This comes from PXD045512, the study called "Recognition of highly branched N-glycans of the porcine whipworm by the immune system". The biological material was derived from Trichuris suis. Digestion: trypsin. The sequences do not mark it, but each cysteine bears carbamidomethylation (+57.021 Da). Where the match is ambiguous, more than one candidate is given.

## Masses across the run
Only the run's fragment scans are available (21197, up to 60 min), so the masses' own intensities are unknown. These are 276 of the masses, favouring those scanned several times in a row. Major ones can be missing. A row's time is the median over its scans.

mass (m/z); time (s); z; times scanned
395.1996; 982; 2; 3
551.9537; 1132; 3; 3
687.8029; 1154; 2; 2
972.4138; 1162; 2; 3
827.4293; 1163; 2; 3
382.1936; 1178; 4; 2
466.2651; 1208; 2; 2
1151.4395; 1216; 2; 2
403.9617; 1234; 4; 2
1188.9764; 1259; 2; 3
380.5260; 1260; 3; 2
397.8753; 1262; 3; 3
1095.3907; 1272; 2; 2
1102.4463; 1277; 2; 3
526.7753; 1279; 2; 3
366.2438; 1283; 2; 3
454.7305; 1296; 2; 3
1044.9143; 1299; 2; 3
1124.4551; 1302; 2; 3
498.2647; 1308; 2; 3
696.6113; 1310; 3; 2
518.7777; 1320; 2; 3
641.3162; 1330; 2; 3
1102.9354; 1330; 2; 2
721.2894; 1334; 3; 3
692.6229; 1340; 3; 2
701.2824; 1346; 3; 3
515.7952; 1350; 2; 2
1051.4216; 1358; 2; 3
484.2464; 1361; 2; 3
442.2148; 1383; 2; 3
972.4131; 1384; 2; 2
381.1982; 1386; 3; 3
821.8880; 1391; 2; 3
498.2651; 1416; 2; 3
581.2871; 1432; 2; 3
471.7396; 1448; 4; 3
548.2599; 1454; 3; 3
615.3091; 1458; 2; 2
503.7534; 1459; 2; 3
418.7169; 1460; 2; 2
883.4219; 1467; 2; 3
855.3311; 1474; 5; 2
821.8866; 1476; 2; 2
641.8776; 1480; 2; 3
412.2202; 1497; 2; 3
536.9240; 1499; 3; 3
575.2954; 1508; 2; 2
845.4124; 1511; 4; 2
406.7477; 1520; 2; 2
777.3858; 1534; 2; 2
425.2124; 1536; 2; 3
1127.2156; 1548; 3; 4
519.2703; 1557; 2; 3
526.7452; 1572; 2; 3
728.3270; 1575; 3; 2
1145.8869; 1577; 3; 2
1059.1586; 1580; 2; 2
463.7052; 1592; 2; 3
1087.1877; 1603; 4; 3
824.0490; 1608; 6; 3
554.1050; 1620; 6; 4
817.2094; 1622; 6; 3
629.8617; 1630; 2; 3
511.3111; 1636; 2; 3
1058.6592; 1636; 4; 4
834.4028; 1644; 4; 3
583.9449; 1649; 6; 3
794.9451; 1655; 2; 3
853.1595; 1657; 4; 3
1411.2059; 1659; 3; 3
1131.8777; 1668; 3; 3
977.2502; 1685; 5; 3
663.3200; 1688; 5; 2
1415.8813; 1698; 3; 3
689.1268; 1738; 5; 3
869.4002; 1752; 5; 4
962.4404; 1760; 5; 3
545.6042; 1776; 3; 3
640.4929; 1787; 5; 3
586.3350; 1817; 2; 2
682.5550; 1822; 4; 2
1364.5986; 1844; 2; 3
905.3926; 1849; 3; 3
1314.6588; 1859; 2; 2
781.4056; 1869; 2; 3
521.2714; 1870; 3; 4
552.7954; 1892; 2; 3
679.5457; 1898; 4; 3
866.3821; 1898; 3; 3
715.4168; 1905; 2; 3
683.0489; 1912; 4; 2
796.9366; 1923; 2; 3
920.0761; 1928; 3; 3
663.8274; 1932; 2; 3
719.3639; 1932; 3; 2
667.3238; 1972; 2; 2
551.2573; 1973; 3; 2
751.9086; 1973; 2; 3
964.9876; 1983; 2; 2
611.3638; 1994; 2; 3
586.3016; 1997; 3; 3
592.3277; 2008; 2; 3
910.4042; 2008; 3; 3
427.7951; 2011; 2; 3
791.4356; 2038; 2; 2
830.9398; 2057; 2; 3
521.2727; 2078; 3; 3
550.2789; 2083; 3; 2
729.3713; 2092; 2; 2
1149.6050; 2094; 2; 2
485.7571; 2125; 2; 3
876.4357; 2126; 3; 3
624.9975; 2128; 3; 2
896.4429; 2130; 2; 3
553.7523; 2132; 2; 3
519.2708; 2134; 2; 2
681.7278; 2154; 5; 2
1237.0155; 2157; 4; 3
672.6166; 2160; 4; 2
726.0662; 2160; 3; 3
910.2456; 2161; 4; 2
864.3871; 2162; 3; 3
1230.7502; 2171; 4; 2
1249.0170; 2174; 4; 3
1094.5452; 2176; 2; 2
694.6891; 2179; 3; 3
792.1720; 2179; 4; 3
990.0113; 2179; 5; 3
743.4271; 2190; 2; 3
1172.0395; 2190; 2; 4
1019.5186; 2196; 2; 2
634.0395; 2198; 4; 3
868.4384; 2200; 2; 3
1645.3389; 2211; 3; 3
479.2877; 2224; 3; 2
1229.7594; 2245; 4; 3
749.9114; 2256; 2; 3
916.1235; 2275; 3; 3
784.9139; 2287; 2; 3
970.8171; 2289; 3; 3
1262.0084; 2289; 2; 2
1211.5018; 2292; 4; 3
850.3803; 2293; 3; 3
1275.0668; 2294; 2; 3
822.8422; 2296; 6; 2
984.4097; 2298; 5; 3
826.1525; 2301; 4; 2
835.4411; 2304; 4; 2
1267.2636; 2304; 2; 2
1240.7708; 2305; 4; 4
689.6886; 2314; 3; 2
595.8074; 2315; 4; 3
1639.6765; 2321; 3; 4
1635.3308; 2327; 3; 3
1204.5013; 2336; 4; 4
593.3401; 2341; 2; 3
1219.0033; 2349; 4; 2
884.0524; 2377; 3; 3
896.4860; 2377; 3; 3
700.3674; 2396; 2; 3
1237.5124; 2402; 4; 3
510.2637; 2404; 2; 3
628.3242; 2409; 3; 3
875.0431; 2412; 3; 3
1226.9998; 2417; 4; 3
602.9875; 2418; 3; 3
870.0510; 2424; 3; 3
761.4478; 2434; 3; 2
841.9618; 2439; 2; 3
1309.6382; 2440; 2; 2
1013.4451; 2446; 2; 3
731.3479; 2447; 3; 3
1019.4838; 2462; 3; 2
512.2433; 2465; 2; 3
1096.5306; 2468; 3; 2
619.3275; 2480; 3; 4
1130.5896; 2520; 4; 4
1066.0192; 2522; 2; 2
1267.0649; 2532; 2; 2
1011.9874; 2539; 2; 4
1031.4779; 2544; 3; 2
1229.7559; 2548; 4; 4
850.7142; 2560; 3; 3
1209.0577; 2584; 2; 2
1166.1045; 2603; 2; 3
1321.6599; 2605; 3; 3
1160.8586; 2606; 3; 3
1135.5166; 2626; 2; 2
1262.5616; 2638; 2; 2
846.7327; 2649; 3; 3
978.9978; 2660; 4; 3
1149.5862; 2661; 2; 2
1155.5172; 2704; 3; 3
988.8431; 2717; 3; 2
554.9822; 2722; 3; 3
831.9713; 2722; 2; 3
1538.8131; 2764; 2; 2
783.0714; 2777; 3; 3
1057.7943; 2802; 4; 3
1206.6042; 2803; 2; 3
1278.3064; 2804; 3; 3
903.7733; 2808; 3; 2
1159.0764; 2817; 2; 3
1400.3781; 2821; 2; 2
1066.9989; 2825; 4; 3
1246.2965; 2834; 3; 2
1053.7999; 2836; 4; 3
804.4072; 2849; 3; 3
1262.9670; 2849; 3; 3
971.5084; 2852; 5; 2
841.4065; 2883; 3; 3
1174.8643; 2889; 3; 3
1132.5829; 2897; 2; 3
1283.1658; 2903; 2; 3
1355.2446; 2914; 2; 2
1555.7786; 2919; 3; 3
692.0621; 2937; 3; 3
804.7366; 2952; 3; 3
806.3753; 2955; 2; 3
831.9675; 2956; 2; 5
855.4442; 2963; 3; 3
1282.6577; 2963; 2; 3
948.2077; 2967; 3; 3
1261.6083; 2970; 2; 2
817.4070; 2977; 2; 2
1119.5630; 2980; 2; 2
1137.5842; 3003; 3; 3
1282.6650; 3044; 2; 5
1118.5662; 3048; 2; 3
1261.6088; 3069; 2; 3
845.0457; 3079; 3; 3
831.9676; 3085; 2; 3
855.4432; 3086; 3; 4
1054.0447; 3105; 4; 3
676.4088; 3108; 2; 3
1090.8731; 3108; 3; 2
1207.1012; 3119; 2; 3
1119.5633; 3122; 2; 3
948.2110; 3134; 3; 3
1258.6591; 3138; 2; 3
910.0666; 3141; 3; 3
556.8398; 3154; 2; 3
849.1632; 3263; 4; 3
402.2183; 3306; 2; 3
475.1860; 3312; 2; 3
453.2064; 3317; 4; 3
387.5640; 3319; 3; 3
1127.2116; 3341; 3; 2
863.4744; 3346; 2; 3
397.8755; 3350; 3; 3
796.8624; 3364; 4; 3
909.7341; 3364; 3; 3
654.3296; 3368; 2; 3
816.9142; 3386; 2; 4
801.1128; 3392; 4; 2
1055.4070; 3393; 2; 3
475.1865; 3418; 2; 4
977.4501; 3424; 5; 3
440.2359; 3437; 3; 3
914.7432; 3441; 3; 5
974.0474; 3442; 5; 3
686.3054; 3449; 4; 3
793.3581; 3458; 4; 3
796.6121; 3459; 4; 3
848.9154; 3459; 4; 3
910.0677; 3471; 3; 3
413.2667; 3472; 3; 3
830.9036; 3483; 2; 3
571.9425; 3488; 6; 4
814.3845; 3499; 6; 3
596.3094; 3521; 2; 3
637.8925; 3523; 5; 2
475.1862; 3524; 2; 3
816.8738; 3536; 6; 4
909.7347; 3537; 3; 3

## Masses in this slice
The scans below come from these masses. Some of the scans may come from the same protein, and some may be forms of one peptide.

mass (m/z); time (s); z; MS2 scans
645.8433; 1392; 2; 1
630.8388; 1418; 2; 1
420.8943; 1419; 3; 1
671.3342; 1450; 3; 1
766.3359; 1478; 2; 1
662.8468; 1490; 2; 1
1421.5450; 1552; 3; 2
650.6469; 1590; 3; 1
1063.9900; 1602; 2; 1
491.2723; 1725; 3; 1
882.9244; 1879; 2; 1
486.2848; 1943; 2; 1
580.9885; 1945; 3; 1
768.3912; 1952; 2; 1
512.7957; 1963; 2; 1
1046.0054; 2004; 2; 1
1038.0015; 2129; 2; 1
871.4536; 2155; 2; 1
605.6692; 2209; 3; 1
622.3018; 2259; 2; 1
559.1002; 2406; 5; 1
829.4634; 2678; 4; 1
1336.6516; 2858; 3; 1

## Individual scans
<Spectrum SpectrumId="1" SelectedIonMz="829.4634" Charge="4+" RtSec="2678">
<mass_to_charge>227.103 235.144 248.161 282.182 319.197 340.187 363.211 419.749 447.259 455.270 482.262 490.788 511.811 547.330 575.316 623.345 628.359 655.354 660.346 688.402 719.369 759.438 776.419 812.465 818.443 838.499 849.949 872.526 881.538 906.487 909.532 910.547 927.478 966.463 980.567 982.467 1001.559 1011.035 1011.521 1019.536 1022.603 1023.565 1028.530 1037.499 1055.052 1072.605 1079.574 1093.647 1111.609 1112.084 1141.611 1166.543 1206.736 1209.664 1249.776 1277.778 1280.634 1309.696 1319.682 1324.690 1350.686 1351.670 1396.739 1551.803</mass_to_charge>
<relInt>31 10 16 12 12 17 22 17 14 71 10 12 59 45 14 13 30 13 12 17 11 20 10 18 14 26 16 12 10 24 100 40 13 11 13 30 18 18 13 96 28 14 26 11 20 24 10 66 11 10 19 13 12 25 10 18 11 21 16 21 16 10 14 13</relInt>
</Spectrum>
Peptide call: LRPNFPIAIALAPELFNLDHAEIALQQATK [almost certain, 99%]
From: Glycogen debranching enzyme (M514_06054, A0A085NML0)
Fragment assignments: 227.103 = internal-PE | 248.161 = y2+ | 282.182 = internal-PIA | 319.197 = y3+ | 340.187 = internal-PEL | 363.211 = b6++ | 419.749 = b7++ | 447.259 = y4+ | 455.270 = b8++ | 511.811 = b9++ | 547.330 = b10++ | 575.316 = y5+ | 628.359 = b5+ | 688.402 = y6+ | 759.438 = y7+ | 776.419 = y14++ | 838.499 = b7+ | 849.949 = y15++ | 872.526 = y8+ | 881.538 = a8+ | 906.487 = y16++ | 909.532 = b8+ | 1001.559 = y9+ | 1011.035 = y18-NH3++ | 1019.536 = y18++ | 1022.603 = b9+ | 1055.052 = y19++ | 1072.605 = y10+ | 1093.647 = b10+ | 1111.609 = y20++ | 1206.736 = b11+ | 1209.664 = y11+ | 1249.776 = a12+ | 1277.778 = b12+ | 1324.690 = y12+ | 1551.803 = y14+

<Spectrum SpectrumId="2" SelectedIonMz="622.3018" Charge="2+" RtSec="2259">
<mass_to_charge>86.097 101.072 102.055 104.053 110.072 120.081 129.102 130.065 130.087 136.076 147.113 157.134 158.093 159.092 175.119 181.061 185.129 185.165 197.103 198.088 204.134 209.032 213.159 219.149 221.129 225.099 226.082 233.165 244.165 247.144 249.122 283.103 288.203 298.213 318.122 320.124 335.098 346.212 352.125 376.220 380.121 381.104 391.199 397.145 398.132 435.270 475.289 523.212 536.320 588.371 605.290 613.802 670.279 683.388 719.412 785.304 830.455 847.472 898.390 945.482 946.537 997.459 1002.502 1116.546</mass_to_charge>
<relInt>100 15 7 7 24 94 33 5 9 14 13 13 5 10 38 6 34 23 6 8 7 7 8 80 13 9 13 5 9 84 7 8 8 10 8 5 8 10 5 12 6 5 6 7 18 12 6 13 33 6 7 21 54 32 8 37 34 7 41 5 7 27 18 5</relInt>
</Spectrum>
Peptide call: VFVLDFGMCR [almost certain, 99%]
From: Protein kinase domain-containing protein (M513_07635, A0A085N8F3)
Fragment assignments: 86.097 = imm L/I | 104.053 = imm M | 120.081 = imm F | 158.093 = y1-NH3+ | 175.119 = y1+ | 185.165 = internal-VL-CO | 213.159 = internal-VL | 219.149 = a2+ | 247.144 = b2+ | 318.122 = y2-NH3+ | 320.124 = internal-DFG | 346.212 = b3+ | 523.212 = y4+ | 670.279 = y5+ | 785.304 = y6+ | 898.390 = y7+ | 997.459 = y8+

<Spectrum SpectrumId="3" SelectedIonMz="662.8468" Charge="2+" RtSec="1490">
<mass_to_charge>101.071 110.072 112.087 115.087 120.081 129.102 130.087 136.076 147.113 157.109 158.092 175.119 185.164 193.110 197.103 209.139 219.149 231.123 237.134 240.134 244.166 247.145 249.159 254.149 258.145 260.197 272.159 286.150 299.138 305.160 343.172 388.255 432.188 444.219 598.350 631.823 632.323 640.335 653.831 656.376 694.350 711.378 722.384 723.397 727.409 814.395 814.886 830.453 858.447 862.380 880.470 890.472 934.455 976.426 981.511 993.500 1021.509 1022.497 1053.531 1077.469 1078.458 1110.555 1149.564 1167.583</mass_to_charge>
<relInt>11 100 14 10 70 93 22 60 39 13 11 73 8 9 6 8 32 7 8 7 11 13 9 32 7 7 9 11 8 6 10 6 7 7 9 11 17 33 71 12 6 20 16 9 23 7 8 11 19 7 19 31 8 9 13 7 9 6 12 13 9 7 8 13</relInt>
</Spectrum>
Peptide call: GTLYYASHTALK [highly likely, 95%]
From: Protein kinase domain-containing protein (M513_07635, A0A085N8F3)
Fragment assignments: 110.072 = imm H | 129.102 = y1-H2O+ | 130.087 = y1-NH3+ | 136.076 = imm Y | 147.113 = y1+ | 244.166 = a3+ | 254.149 = b3-H2O+ | 260.197 = y2+ | 272.159 = b3+ | 656.376 = y6+ | 727.409 = y7+ | 890.472 = y8+ | 1053.531 = y9+
Likely co-fragmented peptide: RGETPVAFYQR/2 at m/z 662.34, with 175.119 = y1+ | 343.172 = b3+ | 444.219 = b4+ | 711.378 = b7+ | 858.447 = b8+ | 880.470 = y7+ | 981.511 = y8+ | 1021.509 = b9+ | 1110.555 = y9+ | 1149.564 = b10+ | 1167.583 = y10+

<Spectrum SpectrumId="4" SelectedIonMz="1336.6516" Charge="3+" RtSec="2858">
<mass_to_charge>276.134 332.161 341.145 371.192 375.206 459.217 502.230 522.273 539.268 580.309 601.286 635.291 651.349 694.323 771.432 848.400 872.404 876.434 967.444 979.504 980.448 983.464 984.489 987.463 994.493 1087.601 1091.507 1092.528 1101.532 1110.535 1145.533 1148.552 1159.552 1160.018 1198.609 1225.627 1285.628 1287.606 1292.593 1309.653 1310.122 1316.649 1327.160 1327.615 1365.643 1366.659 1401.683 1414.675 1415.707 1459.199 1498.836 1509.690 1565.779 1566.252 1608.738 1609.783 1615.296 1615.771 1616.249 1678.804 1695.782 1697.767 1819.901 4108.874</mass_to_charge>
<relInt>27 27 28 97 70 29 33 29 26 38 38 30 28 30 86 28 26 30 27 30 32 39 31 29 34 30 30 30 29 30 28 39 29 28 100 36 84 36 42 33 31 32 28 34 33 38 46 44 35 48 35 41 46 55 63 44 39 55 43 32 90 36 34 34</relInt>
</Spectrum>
Peptide call: LQEMFQVN[Deamidated]VDALTSLFETMISGHESPSNEPIVESAR as its M+1 isotope [about even, 50%] or LQEMFQVNVDALTSLFETMISGHESPSNEPIVESAR as its M+2 isotope [about even, 40%]
From: Glycogen debranching enzyme (M514_06054, A0A085NML0)
Fragment assignments, taking the likeliest candidate: 332.161 = internal-MIS | 341.145 = internal-NEP | 371.192 = b3+ | 502.230 = b4+ | 771.432 = y7+ | 848.400 = y16++ | 876.434 = b7+ | 1101.532 = y10+ | 1198.609 = y11+ | 1285.628 = y12+ | 1401.683 = y26++ | 1414.675 = y13+ | 1459.199 = y27++ | 1566.252 = y29++ | 1608.738 = y15+ | 1615.771 = y30++ | 1695.782 = y16+ | 1819.901 = b16-H2O+

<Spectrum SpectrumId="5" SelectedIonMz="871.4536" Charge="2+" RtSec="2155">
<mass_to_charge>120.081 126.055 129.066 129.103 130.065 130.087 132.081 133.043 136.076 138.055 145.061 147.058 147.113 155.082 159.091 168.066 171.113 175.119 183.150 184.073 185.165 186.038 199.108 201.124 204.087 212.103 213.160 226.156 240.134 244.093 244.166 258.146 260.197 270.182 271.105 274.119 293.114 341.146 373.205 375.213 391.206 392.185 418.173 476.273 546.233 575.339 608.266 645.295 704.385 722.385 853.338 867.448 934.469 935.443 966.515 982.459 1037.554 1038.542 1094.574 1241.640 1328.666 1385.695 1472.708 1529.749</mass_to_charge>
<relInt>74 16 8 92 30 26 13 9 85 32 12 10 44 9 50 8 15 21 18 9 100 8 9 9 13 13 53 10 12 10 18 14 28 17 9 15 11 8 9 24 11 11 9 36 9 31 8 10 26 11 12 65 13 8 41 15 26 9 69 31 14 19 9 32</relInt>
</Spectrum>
Peptide call: VLGSGSFGAVYEVTDLK [almost certain, 99%]
From: Protein kinase domain-containing protein (M513_07635, A0A085N8F3)
Fragment assignments: 120.081 = imm F | 129.066 = internal-GA | 129.103 = y1-H2O+ | 130.087 = y1-NH3+ | 136.076 = imm Y | 145.061 = internal-GS | 147.113 = y1+ | 171.113 = internal-LG | 185.165 = a2+ | 201.124 = internal-VT | 213.160 = b2+ | 240.134 = internal-LGS-H2O | 258.146 = internal-LGS | 260.197 = y2+ | 270.182 = b3+ | 293.114 = internal-YE | 392.185 = internal-VYE | 476.273 = y4+ | 575.339 = y5+ | 704.385 = y6+ | 867.448 = y7+ | 966.515 = y8+ | 1037.554 = y9+ | 1094.574 = y10+ | 1241.640 = y11+ | 1328.666 = y12+ | 1385.695 = y13+ | 1529.749 = y15+

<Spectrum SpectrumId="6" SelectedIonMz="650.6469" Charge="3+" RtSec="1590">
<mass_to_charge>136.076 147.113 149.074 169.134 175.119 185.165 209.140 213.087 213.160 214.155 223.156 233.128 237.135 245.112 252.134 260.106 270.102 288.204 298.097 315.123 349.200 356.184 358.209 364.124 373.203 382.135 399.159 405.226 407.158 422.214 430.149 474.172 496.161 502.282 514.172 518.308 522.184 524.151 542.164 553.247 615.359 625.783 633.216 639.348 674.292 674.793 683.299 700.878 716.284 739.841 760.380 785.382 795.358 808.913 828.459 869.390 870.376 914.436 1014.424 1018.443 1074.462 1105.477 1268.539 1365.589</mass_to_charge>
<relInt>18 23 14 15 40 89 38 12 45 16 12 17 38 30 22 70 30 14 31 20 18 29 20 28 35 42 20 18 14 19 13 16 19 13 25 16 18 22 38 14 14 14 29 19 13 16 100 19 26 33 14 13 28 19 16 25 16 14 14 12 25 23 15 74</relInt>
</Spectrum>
Peptide call: FLRDNNFEESGPPSPGGK as its M+2 isotope [about even, 45%] or other [about even, 55%]
From: Uncharacterized protein (M513_06715, A0A085NKC8), if the peptide is right
Fragment assignments: 147.113 = y1+ | 358.209 = y4+ | 639.348 = y7+ | 760.380 = b6+

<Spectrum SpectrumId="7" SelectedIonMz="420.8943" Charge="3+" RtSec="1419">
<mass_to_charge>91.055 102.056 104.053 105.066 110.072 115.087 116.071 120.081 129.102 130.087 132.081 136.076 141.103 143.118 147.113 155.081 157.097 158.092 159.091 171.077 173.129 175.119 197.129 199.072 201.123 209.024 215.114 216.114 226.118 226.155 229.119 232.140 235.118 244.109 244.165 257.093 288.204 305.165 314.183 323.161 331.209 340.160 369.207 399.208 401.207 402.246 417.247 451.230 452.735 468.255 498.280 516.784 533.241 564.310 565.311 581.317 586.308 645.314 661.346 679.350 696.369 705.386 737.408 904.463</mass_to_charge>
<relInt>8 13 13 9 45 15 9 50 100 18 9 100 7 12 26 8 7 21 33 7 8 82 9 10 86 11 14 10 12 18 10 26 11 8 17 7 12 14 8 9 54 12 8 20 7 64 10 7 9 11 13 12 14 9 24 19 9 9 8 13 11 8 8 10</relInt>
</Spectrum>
Peptide call: DIKPQNYAVGR [almost certain, 99%]
From: Protein kinase domain-containing protein (M513_07635, A0A085N8F3)
Fragment assignments: 129.102 = internal-VG-CO | 136.076 = imm Y | 157.097 = internal-VG | 158.092 = y1-NH3+ | 175.119 = y1+ | 201.123 = a2+ | 215.114 = y2-NH3+ | 226.118 = internal-PQ | 226.155 = internal-KP | 229.119 = b2+ | 232.140 = y2+ | 314.183 = y3-NH3+ | 331.209 = y3+ | 340.160 = internal-PQN | 402.246 = y4+ | 452.735 = y8++ | 468.255 = internal-KPQN | 516.784 = y9++ | 564.310 = b5-H2O+ | 565.311 = y5+ | 679.350 = y6+ | 696.369 = b6+ | 904.463 = y8+

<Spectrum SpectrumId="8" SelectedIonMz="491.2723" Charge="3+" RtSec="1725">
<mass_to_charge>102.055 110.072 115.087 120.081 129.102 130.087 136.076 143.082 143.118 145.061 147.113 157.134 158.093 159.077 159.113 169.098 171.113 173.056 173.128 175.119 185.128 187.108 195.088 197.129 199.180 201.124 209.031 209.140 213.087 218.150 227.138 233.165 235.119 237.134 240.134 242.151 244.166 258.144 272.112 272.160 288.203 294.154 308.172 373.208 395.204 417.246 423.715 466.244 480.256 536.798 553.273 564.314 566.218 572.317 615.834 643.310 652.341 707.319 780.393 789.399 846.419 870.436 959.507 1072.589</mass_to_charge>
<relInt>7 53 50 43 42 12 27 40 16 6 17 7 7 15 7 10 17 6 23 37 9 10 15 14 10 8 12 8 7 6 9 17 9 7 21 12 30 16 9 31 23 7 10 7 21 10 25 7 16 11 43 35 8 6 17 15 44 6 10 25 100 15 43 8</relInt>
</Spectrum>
Peptide call: AAVSALIGHVSYQR [almost certain, 99%]
From: Glycogen debranching enzyme (M514_06054, A0A085NML0)
Fragment assignments: 110.072 = imm H | 115.087 = a2+ | 136.076 = imm Y | 143.082 = b2+ | 143.118 = internal-AV-CO | 157.134 = internal-AL-CO | 158.093 = y1-NH3+ | 159.077 = internal-SA | 159.113 = internal-VS-CO | 169.098 = internal-VS-H2O | 171.113 = internal-AV | 175.119 = y1+ | 185.128 = internal-AL | 187.108 = internal-VS | 195.088 = internal-GH | 209.140 = internal-HV-CO | 237.134 = internal-HV | 240.134 = internal-AVS-H2O | 242.151 = b3+ | 258.144 = internal-AVS | 272.160 = internal-SAL | 294.154 = internal-GHV | 308.172 = internal-IGH | 395.204 = y6++ | 423.715 = y7++ | 466.244 = y3+ | 480.256 = y8++ | 536.798 = y9++ | 553.273 = y4+ | 572.317 = y10++ | 615.834 = y11++ | 652.341 = y5+ | 789.399 = y6+ | 846.419 = y7+ | 959.507 = y8+ | 1072.589 = y9+

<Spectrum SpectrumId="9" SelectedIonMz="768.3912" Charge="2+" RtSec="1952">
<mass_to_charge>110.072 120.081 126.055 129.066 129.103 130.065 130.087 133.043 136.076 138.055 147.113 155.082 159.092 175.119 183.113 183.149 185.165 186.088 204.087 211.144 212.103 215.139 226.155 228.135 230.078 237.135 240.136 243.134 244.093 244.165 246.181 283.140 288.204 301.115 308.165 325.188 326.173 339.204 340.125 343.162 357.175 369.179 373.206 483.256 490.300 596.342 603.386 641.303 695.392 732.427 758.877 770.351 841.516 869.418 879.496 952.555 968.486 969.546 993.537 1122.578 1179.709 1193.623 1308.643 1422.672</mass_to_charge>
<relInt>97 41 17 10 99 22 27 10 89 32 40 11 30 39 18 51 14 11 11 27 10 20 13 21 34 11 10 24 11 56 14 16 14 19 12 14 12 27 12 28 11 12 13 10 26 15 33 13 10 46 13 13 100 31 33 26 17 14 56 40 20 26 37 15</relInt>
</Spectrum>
Peptide call: INDAENFEITTLR [almost certain, 99%]
From: tRNA nucleotidyltransferase/poly(A) polymerase family protein (M513_08259, A0A085M0S5)
Fragment assignments: 120.081 = imm F | 175.119 = y1+ | 228.135 = b2+ | 288.204 = y2+ | 301.115 = internal-NDA | 343.162 = b3+ | 490.300 = y4+ | 603.386 = y5+ | 732.427 = y6+ | 879.496 = y7+ | 993.537 = y8+ | 1122.578 = y9+ | 1193.623 = y10+ | 1308.643 = y11+

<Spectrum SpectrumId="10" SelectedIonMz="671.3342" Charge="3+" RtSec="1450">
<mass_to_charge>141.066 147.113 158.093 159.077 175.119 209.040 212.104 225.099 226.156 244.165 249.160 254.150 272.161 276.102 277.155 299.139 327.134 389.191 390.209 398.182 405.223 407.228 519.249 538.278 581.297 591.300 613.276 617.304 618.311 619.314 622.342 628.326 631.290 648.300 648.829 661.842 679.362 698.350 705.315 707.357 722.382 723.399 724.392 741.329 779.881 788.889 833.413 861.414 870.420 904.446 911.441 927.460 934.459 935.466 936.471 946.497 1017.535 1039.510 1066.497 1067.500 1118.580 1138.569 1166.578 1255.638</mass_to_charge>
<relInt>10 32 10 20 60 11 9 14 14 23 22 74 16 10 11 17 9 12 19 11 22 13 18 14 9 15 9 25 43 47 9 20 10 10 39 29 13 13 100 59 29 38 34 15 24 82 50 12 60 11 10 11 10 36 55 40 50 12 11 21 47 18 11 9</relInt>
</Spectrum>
Peptide call: GTLYYASHTALKGEEQSR as its M+1 isotope [almost certain, 99%]
From: Protein kinase domain-containing protein (M513_07635, A0A085N8F3)
Fragment assignments: 141.066 = b2-H2O+ | 158.093 = y1-NH3+ | 159.077 = b2+ | 175.119 = y1+ | 225.099 = internal-SH | 244.165 = a3+ | 249.160 = internal-LY-CO | 254.150 = b3-H2O+ | 272.161 = b3+ | 277.155 = internal-LY | 299.139 = internal-YY-CO | 327.134 = internal-YY | 390.209 = y3+ | 519.249 = y4+ | 618.311 = y16+++ | 619.314 = y11-H2O++ | 628.326 = y11++ | 648.300 = y5+ | 698.350 = y13-H2O++ | 705.315 = y6+ | 707.357 = y13++ | 779.881 = y14-H2O++ | 788.889 = y14++ | 833.413 = y7+ | 861.414 = y15-H2O++ | 870.420 = y15++ | 946.497 = y8+ | 1017.535 = y9+ | 1118.580 = y10+ | 1255.638 = y11+

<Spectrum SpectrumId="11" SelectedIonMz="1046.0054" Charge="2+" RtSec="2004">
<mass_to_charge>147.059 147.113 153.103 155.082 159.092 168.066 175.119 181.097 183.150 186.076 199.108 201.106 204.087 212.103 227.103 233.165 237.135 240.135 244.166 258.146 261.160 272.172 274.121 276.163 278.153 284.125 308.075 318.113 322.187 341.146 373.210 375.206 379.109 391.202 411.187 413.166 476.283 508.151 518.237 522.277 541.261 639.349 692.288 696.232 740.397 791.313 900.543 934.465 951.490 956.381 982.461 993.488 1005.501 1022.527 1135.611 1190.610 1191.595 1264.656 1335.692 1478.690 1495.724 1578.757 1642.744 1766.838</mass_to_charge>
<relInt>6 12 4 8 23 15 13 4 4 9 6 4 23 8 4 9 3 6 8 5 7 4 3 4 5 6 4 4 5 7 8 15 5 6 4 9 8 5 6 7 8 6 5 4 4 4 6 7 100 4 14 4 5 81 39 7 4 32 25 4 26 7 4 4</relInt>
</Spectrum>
Peptide call: LFSTM[Oxidation]CAEIAPNTYSLTR [highly likely, 90%]
From: Uncharacterized protein (M513_06715, A0A085NKC8)
Fragment assignments: 175.119 = y1+ | 212.103 = internal-PN | 233.165 = a2+ | 261.160 = b2+ | 276.163 = y2+ | 308.075 = internal-M[Oxidation]C | 379.109 = internal-M[Oxidation]CA | 476.283 = y4+ | 508.151 = internal-M[Oxidation]CAE | 639.349 = y5+ | 740.397 = y6+ | 934.465 = y8-NH3+ | 951.490 = y8+ | 956.381 = b8+ | 1005.501 = y9-NH3+ | 1022.527 = y9+ | 1135.611 = y10+ | 1264.656 = y11+ | 1335.692 = y12+ | 1478.690 = y13-NH3+ | 1495.724 = y13+ | 1578.757 = y14-CH4SO+ | 1642.744 = y14+ | 1766.838 = y16-CH4SO+

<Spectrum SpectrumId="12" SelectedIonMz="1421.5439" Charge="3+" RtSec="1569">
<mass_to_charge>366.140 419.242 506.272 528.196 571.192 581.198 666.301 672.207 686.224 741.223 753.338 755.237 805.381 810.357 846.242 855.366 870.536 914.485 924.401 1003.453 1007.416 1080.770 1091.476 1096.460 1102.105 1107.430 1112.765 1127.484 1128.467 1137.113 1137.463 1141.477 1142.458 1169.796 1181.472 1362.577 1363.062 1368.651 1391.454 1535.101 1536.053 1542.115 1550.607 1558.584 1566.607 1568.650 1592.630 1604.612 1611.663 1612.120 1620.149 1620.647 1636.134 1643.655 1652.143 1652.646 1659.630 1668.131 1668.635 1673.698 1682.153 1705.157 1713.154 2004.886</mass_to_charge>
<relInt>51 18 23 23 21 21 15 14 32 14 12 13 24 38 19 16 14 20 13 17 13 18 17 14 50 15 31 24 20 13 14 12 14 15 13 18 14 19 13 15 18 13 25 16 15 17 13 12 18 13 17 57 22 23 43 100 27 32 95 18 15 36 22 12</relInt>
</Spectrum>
Peptide call: no peptide assigned

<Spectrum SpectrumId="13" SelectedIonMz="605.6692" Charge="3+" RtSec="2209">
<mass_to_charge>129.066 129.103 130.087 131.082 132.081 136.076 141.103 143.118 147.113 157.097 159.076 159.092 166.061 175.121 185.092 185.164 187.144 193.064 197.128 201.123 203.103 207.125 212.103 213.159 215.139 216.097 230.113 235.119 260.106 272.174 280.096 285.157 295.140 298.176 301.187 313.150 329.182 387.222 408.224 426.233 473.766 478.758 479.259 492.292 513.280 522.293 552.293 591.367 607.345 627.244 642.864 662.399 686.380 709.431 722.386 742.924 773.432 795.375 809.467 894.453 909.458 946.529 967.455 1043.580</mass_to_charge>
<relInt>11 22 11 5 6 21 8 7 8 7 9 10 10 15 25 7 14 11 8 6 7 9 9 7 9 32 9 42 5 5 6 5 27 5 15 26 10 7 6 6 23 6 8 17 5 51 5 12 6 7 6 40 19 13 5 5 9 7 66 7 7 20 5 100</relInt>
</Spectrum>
Peptide call: GATTISAGLPHFAVGLFR [almost certain, 99%]
From: Glycogen debranching enzyme (M514_06054, A0A085NML0)
Fragment assignments: 129.066 = b2+ | 129.103 = internal-VG-CO | 131.082 = internal-SA-CO | 157.097 = internal-VG | 159.076 = internal-SA | 175.121 = y1+ | 185.092 = internal-TT-H2O | 187.144 = internal-TI-CO | 197.128 = internal-TI-H2O | 201.123 = internal-IS | 203.103 = internal-TT | 207.125 = internal-PH-CO | 212.103 = b3-H2O+ | 215.139 = internal-TI | 216.097 = internal-SAG | 230.113 = b3+ | 235.119 = internal-PH | 313.150 = b4-H2O+ | 329.182 = internal-ISAG | 387.222 = internal-ATTI | 426.233 = b5-H2O+ | 473.766 = y8++ | 492.292 = y4+ | 522.293 = y9++ | 552.293 = internal-PHFAV | 591.367 = y5+ | 607.345 = y11++ | 642.864 = y12++ | 662.399 = y6+ | 686.380 = y13++ | 742.924 = y14++ | 809.467 = y7+ | 946.529 = y8+ | 1043.580 = y9+

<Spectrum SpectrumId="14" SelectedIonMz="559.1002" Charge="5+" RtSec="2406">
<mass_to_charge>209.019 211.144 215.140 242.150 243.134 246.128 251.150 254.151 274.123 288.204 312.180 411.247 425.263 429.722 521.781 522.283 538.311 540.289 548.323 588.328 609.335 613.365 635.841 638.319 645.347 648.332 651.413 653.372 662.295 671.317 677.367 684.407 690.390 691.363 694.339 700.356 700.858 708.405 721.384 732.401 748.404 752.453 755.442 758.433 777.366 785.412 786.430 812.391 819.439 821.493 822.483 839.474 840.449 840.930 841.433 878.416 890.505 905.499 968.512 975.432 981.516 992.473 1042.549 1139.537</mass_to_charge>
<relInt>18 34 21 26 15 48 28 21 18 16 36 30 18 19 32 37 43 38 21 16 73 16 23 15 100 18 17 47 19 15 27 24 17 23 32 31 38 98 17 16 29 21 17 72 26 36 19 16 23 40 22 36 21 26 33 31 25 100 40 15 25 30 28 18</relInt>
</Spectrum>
Peptide call: SSIHLAVLCLQGLEDLHFIGYLHR [almost certain, 99%]
From: Protein kinase domain-containing protein (M513_07635, A0A085N8F3)
Fragment assignments: 242.150 = internal-LQ | 243.134 = internal-LE | 246.128 = internal-LC-CO | 251.150 = internal-IH | 274.123 = internal-LC | 312.180 = y2+ | 411.247 = b8++ | 425.263 = y3+ | 521.781 = y8++ | 522.283 = y8++ iso1 | 588.328 = y4+ | 609.335 = b6+ | 635.841 = y10++ | 645.347 = y5+ | 690.390 = b7-H2O+ | 691.363 = y11-H2O++ | 700.356 = y11++ | 700.858 = y11++ iso1 | 708.405 = b7+ | 758.433 = y6+ | 785.412 = y13++ | 821.493 = b8+ | 840.449 = y14-H2O++ | 840.930 = y14-NH3++ | 841.433 = y14-NH3++ iso1 | 905.499 = y7+ | 981.516 = b9+ | 1042.549 = y8+
Likely co-fragmented peptide: LTTNVKPLVWIESVIEVHR/4 at m/z 559.07, with 215.140 = b2+ | 540.289 = y4+ | 653.372 = y5+ | 839.474 = y7+ | 968.512 = y8+

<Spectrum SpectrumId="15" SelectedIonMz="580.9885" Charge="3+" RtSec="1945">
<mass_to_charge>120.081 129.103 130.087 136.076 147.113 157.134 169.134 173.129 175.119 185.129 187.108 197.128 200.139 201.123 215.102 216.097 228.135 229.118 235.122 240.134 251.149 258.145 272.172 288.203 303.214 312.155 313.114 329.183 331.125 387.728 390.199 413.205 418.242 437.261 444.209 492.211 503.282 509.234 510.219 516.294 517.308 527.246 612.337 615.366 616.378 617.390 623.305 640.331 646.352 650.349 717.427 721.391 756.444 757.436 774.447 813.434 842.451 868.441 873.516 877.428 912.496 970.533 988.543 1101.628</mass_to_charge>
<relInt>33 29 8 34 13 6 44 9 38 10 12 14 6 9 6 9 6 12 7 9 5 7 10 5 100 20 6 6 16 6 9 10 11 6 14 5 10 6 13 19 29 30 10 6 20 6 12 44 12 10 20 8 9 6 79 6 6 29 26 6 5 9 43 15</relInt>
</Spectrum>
Peptide call: PVDTNLLDVGTVVDKR [almost certain, 99%]
From: Protein kinase domain-containing protein (M513_07635, A0A085N8F3)
Fragment assignments: 169.134 = a2+ | 173.129 = internal-TV-CO | 175.119 = y1+ | 187.108 = internal-VD-CO | 197.128 = b2+ | 200.139 = internal-NL-CO | 201.123 = internal-TV | 215.102 = internal-VD | 216.097 = internal-TN | 228.135 = internal-NL | 229.118 = internal-LD | 240.134 = internal-VGT-H2O | 258.145 = internal-VGT | 303.214 = y2+ | 312.155 = b3+ | 313.114 = internal-DTN-H2O | 329.183 = internal-TNL | 331.125 = internal-DTN | 387.728 = y7++ | 413.205 = b4+ | 418.242 = y3+ | 437.261 = y8++ | 444.209 = internal-DTNL | 509.234 = b5-H2O+ | 510.219 = b5-NH3+ | 517.308 = y4+ | 527.246 = b5+ | 612.337 = a6+ | 616.378 = y5+ | 623.305 = b6-NH3+ | 640.331 = b6+ | 717.427 = y6+ | 756.444 = y7-H2O+ | 774.447 = y7+ | 868.441 = b8+ | 873.516 = y8+ | 970.533 = y9-H2O+ | 988.543 = y9+ | 1101.628 = y10+

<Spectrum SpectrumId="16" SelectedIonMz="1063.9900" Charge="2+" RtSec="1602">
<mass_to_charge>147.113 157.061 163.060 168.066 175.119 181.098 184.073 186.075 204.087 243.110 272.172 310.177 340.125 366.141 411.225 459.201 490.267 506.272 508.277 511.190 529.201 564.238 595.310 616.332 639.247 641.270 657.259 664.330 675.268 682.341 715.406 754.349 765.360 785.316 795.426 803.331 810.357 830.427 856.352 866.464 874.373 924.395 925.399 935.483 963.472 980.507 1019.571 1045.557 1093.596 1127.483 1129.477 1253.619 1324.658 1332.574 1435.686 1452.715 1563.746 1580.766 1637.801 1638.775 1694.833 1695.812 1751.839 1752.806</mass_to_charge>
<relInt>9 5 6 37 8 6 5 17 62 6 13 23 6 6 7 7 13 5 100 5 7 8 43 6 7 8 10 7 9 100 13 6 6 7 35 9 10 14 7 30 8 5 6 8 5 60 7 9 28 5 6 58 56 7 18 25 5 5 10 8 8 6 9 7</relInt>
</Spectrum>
Peptide call: GGSSSGGGQQACINAISSPTYK [almost certain, 99%]
From: Uncharacterized protein (M513_06715, A0A085NKC8)
Fragment assignments: 147.113 = y1+ | 184.073 = b3-H2O+ | 243.110 = internal-GGQ | 310.177 = y2+ | 411.225 = y3+ | 459.201 = internal-ACIN | 490.267 = y4-H2O+ | 508.277 = y4+ | 529.201 = b8-H2O+ | 595.310 = y5+ | 657.259 = b9-H2O+ | 664.330 = y6-H2O+ | 675.268 = b9+ | 682.341 = y6+ | 785.316 = b10-H2O+ | 795.426 = y7+ | 803.331 = b10+ | 856.352 = b11-H2O+ | 866.464 = y8+ | 874.373 = b11+ | 980.507 = y9+ | 1093.596 = y10+ | 1129.477 = b13-H2O+ | 1253.619 = y11+ | 1324.658 = y12+ | 1332.574 = b15+ | 1435.686 = y13-NH3+ | 1452.715 = y13+ | 1563.746 = y14-NH3+ | 1580.766 = y14+ | 1637.801 = y15+ | 1694.833 = y16+ | 1751.839 = y17+

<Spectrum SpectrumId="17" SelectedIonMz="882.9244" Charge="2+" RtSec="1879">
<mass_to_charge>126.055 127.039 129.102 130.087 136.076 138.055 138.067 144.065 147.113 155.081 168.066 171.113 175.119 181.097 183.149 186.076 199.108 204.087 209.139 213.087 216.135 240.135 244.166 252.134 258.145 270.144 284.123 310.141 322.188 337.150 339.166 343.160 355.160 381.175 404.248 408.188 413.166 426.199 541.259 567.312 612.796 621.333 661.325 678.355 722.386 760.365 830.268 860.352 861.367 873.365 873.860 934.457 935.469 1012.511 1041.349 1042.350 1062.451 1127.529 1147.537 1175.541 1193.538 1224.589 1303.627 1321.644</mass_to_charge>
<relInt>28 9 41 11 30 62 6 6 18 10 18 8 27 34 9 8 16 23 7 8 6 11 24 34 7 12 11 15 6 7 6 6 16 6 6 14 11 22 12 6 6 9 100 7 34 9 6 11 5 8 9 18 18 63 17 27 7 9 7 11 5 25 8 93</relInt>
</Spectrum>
Peptide call: SSPTAPPDPNSFYSGIK [highly likely, 90%]
From: Uncharacterized protein (M513_06715, A0A085NKC8)
Fragment assignments: 129.102 = y1-H2O+ | 130.087 = y1-NH3+ | 136.076 = imm Y | 147.113 = y1+ | 240.135 = internal-SGI-H2O | 252.134 = internal-PTA-H2O | 258.145 = internal-SGI | 270.144 = internal-PTA | 310.141 = internal-PPD | 355.160 = b4-H2O+ | 381.175 = internal-APPD | 404.248 = y4+ | 426.199 = b5-H2O+ | 541.259 = b6+ | 567.312 = y5+ | 612.796 = y11++ | 661.325 = y12++ | 1012.511 = y9+ | 1127.529 = y10+ | 1224.589 = y11+ | 1303.627 = y12-H2O+ | 1321.644 = y12+

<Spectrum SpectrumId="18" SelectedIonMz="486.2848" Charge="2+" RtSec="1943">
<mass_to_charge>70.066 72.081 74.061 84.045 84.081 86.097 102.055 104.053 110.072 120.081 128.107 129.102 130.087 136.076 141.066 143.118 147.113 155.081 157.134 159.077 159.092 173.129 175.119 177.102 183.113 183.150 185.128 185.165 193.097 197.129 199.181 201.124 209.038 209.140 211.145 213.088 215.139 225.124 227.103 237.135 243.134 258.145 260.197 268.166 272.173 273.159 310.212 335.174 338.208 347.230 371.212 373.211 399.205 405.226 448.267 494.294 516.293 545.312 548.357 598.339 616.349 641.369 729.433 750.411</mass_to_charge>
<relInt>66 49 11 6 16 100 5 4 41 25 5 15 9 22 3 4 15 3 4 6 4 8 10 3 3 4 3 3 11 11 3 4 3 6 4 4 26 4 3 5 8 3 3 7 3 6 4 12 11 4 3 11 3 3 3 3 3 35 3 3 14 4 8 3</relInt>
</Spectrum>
Peptide call: ELLAPLGMK [almost certain, 99%]
From: Glycogen debranching enzyme (M514_06054, A0A085NML0)
Fragment assignments: 70.066 = imm P | 84.045 = imm E-H2O | 84.081 = imm K-NH3 | 86.097 = imm L/I | 102.055 = a1+ | 104.053 = imm M | 129.102 = y1-H2O+ | 130.087 = y1-NH3+ | 147.113 = y1+ | 157.134 = internal-LA-CO | 183.150 = internal-PL-CO | 185.128 = internal-LA | 211.145 = internal-PL | 215.139 = a2+ | 225.124 = b2-H2O+ | 243.134 = b2+ | 268.166 = internal-PLG | 273.159 = y5++ | 335.174 = y3+ | 338.208 = b3-H2O+ | 399.205 = internal-PLGM | 545.312 = y5+ | 616.349 = y6+ | 729.433 = y7+

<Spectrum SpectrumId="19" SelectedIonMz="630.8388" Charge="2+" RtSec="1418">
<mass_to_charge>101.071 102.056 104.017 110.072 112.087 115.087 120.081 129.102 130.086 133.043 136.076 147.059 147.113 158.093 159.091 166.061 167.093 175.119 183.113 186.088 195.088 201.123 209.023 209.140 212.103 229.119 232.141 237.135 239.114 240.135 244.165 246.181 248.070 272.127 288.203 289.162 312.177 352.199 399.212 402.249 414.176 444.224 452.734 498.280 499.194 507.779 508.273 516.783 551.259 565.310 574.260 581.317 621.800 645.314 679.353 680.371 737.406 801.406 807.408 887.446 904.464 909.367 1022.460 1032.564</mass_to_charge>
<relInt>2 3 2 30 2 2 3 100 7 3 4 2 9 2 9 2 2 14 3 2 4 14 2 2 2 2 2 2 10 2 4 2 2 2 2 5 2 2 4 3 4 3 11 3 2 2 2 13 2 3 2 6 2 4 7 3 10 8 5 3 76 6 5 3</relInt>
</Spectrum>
The same neutral mass as scan 7, at another charge and at about the same time. Recurring here: scan 7's y1+, y2+, y4+, y5+, y6+, y8+, y8++ and y9++.
Peptide call: DIKPQNYAVGR [almost certain, 99%]
From: Protein kinase domain-containing protein (M513_07635, A0A085N8F3)
Fragment assignments: 101.071 = imm Q | 112.087 = imm R-NH3 | 136.076 = imm Y | 158.093 = y1-NH3+ | 175.119 = y1+ | 201.123 = a2+ | 229.119 = b2+ | 232.141 = y2+ | 402.249 = y4+ | 444.224 = y8-NH3++ | 452.734 = y8++ | 508.273 = y9-NH3++ | 516.783 = y9++ | 565.310 = y5+ | 574.260 = internal-PQNYA | 679.353 = y6+ | 807.408 = y7+ | 887.446 = y8-NH3+ | 904.464 = y8+ | 1032.564 = y9+

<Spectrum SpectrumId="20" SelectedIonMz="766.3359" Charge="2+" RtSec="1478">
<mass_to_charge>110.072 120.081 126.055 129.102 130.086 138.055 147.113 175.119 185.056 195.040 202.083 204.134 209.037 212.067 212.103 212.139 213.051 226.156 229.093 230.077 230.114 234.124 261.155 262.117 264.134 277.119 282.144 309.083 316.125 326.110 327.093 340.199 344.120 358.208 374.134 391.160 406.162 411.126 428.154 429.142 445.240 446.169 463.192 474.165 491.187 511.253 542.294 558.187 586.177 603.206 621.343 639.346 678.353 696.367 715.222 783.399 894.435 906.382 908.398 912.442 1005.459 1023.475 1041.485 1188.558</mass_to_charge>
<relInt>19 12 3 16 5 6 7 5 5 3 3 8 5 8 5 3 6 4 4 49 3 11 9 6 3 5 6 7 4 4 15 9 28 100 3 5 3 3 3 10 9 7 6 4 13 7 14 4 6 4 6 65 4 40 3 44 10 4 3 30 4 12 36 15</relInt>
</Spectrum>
Peptide call: DNNFEESGPPSPGGK [almost certain, 99%]
From: Uncharacterized protein (M513_06715, A0A085NKC8)
Fragment assignments: 120.081 = imm F | 129.102 = y1-H2O+ | 130.086 = y1-NH3+ | 147.113 = y1+ | 202.083 = a2+ | 204.134 = y2+ | 212.067 = b2-H2O+ | 212.103 = internal-PGG | 213.051 = b2-NH3+ | 229.093 = internal-NN | 230.077 = b2+ | 234.124 = internal-NF-CO | 261.155 = y3+ | 262.117 = internal-NF | 264.134 = internal-PPS-H2O | 277.119 = internal-FE | 282.144 = internal-PPS | 316.125 = a3+ | 326.110 = b3-H2O+ | 327.093 = b3-NH3+ | 340.199 = y4-H2O+ | 344.120 = b3+ | 358.208 = y4+ | 391.160 = internal-NFE | 406.162 = internal-FEE | 445.240 = y5+ | 463.192 = a4+ | 474.165 = b4-NH3+ | 491.187 = b4+ | 542.294 = y6+ | 603.206 = b5-NH3+ | 639.346 = y7+ | 678.353 = y8-H2O+ | 696.367 = y8+ | 783.399 = y9+ | 894.435 = y10-H2O+ | 912.442 = y10+ | 1023.475 = y11-H2O+ | 1041.485 = y11+ | 1188.558 = y12+

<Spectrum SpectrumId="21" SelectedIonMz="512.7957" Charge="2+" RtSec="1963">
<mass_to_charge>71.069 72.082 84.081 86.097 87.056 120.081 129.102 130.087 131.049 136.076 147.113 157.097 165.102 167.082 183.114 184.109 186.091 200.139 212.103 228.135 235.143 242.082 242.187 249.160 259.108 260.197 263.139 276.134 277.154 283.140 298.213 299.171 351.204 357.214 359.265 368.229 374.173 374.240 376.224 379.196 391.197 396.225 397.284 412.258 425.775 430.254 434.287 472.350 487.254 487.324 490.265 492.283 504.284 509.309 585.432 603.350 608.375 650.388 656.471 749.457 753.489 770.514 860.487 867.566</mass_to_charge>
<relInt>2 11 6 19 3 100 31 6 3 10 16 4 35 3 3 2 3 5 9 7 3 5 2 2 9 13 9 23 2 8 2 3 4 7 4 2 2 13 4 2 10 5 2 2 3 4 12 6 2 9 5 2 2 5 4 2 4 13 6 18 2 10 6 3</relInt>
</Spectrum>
Peptide call: FQVYLNLK [almost certain, 99%]
From: Uncharacterized protein (M513_06715, A0A085NKC8)
Fragment assignments: 72.082 = imm V | 84.081 = imm K-NH3 | 86.097 = imm L/I | 87.056 = imm N | 120.081 = imm F | 129.102 = y1-H2O+ | 130.087 = y1-NH3+ | 136.076 = imm Y | 147.113 = y1+ | 200.139 = internal-QV-CO | 228.135 = internal-QV | 235.143 = internal-VY-CO | 242.187 = y2-H2O+ | 249.160 = internal-YL-CO | 259.108 = b2-NH3+ | 260.197 = y2+ | 263.139 = internal-VY | 276.134 = b2+ | 277.154 = internal-YL | 357.214 = y3-NH3+ | 374.240 = y3+ | 376.224 = internal-VYL | 391.197 = internal-QVY | 487.324 = y4+ | 490.265 = internal-VYLN | 504.284 = p-NH3++ | 650.388 = y5+ | 749.457 = y6+ | 860.487 = y7-NH3+
Likely co-fragmented peptide: GVPNAILVLK/2 at m/z 512.33, with 157.097 = b2+ | 359.265 = y3+ | 472.350 = y4+ | 585.432 = y5+ | 656.471 = y6+ | 770.514 = y7+ | 867.566 = y8+

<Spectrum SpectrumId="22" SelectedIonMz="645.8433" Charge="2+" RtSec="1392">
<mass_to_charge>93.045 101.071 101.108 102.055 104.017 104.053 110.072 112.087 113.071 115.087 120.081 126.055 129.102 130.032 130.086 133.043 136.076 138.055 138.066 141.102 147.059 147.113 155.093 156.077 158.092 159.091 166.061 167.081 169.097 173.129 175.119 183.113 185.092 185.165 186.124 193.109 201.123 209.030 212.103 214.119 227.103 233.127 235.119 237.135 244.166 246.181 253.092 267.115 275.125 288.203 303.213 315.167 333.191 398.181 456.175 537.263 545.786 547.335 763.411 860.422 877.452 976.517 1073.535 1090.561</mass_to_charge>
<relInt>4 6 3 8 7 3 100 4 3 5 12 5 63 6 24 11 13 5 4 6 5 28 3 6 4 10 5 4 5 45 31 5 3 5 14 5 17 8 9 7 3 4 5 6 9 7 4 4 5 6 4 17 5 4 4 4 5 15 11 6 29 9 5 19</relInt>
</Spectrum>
Peptide call: TVNVNSEPFKR [almost certain, 99%]
From: CLIC N-terminal domain-containing protein (M513_02729, A0A085MGC8)
Fragment assignments: 101.108 = imm K | 102.055 = imm E | 112.087 = imm R-NH3 | 120.081 = imm F | 158.092 = y1-NH3+ | 173.129 = a2+ | 175.119 = y1+ | 183.113 = b2-H2O+ | 201.123 = b2+ | 303.213 = y2+ | 315.167 = b3+ | 545.786 = y9++ | 547.335 = y4+ | 763.411 = y6+ | 860.422 = y7-NH3+ | 877.452 = y7+ | 976.517 = y8+ | 1073.535 = y9-NH3+ | 1090.561 = y9+

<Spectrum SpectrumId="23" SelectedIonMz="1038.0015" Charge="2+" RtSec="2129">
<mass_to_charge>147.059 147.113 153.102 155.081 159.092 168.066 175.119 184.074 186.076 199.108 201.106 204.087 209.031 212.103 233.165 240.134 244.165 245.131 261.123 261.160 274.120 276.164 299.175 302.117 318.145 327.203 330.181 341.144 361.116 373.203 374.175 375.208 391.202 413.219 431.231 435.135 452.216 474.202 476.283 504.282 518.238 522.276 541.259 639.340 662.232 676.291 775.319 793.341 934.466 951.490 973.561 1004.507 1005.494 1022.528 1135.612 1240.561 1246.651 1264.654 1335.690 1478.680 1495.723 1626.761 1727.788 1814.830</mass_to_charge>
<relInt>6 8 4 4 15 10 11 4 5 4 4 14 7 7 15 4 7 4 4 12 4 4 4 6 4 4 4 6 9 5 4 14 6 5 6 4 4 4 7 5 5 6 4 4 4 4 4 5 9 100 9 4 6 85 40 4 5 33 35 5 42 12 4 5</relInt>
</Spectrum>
Against scan 11, the neutral mass is about 16.01 Da lighter. Recurring here: scan 11's y4+, y5+, y8+, y9+, y10+, y11+, y12+ and y13+. Shifted by that mass: that scan's y14+ to 1626.761.
Peptide call: LFSTMCAEIAPNTYSLTR [almost certain, 99%]
From: Uncharacterized protein (M513_06715, A0A085NKC8)
Fragment assignments: 175.119 = y1+ | 212.103 = internal-PN | 233.165 = a2+ | 261.160 = b2+ | 276.164 = y2+ | 330.181 = b3-H2O+ | 361.116 = internal-CAE | 431.231 = b4-H2O+ | 474.202 = internal-CAEI | 476.283 = y4+ | 639.340 = y5+ | 793.341 = b7-H2O+ | 934.466 = y8-NH3+ | 951.490 = y8+ | 1004.507 = y9-H2O+ | 1005.494 = y9-NH3+ | 1022.528 = y9+ | 1135.612 = y10+ | 1246.651 = y11-H2O+ | 1264.654 = y11+ | 1335.690 = y12+ | 1495.723 = y13+ | 1626.761 = y14+ | 1814.830 = y16+

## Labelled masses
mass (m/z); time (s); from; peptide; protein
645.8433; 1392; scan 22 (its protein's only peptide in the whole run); TVNVNSEPFKR; CLIC N-terminal domain-containing protein (A0A085MGC8) (rests on one peptide)
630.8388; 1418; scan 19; DIKPQNYAVGR; Protein kinase domain-containing protein (A0A085N8F3)
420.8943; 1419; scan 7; DIKPQNYAVGR; Protein kinase domain-containing protein (A0A085N8F3)
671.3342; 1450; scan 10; GTLYYASHTALKGEEQSR as its M+1 isotope; Protein kinase domain-containing protein (A0A085N8F3)
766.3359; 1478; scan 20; DNNFEESGPPSPGGK; Uncharacterized protein (A0A085NKC8)
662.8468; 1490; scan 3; GTLYYASHTALK; Protein kinase domain-containing protein (A0A085N8F3)
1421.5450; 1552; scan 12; unknown; -
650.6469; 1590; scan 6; FLRDNNFEESGPPSPGGK as its M+2 isotope (only a guess); Uncharacterized protein (A0A085NKC8), if the peptide is right
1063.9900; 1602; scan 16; GGSSSGGGQQACINAISSPTYK; Uncharacterized protein (A0A085NKC8)
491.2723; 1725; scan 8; AAVSALIGHVSYQR; Glycogen debranching enzyme (A0A085NML0)
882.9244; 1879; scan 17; SSPTAPPDPNSFYSGIK; Uncharacterized protein (A0A085NKC8)
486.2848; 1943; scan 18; ELLAPLGMK; Glycogen debranching enzyme (A0A085NML0)
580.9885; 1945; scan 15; PVDTNLLDVGTVVDKR; Protein kinase domain-containing protein (A0A085N8F3)
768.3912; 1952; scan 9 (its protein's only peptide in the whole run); INDAENFEITTLR; tRNA nucleotidyltransferase/poly(A) polymerase family protein (A0A085M0S5) (rests on one peptide)
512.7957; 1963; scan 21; FQVYLNLK; Uncharacterized protein (A0A085NKC8)
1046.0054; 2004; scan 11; LFSTM[Oxidation]CAEIAPNTYSLTR; Uncharacterized protein (A0A085NKC8)
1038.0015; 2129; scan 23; LFSTMCAEIAPNTYSLTR; Uncharacterized protein (A0A085NKC8)
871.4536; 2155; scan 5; VLGSGSFGAVYEVTDLK; Protein kinase domain-containing protein (A0A085N8F3)
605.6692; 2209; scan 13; GATTISAGLPHFAVGLFR; Glycogen debranching enzyme (A0A085NML0)
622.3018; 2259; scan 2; VFVLDFGMCR; Protein kinase domain-containing protein (A0A085N8F3)
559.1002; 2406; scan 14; SSIHLAVLCLQGLEDLHFIGYLHR; Protein kinase domain-containing protein (A0A085N8F3)
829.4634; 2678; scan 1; LRPNFPIAIALAPELFNLDHAEIALQQATK; Glycogen debranching enzyme (A0A085NML0)
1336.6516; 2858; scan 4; LQEMFQVN[Deamidated]VDALTSLFETMISGHESPSNEPIVESAR as its M+1 isotope (uncertain); Glycogen debranching enzyme (A0A085NML0)

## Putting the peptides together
- Scans 1, 4, 8, 13 and 18: 5 peptides of Glycogen debranching enzyme (M514_06054, A0A085NML0). These scans cover residues 387-422, 489-502, 1166-1183 and 1464-1502 of its 1716 residues.
- Scans 2, 3, 5, 7, 10, 14, 15 and 19: 7 peptides of Protein kinase domain-containing protein (M513_07635, A0A085N8F3). These scans cover residues 2-17, 23-39, 123-157, 164-173 and 193-210 of its 340 residues.
- Scans 11, 16, 17, 20, 21 and 23: 5 peptides of Uncharacterized protein (M513_06715, A0A085NKC8). These scans cover residues 166-183, 219-243 and 304-340 of its 360 residues. Scan 6 may belong here too.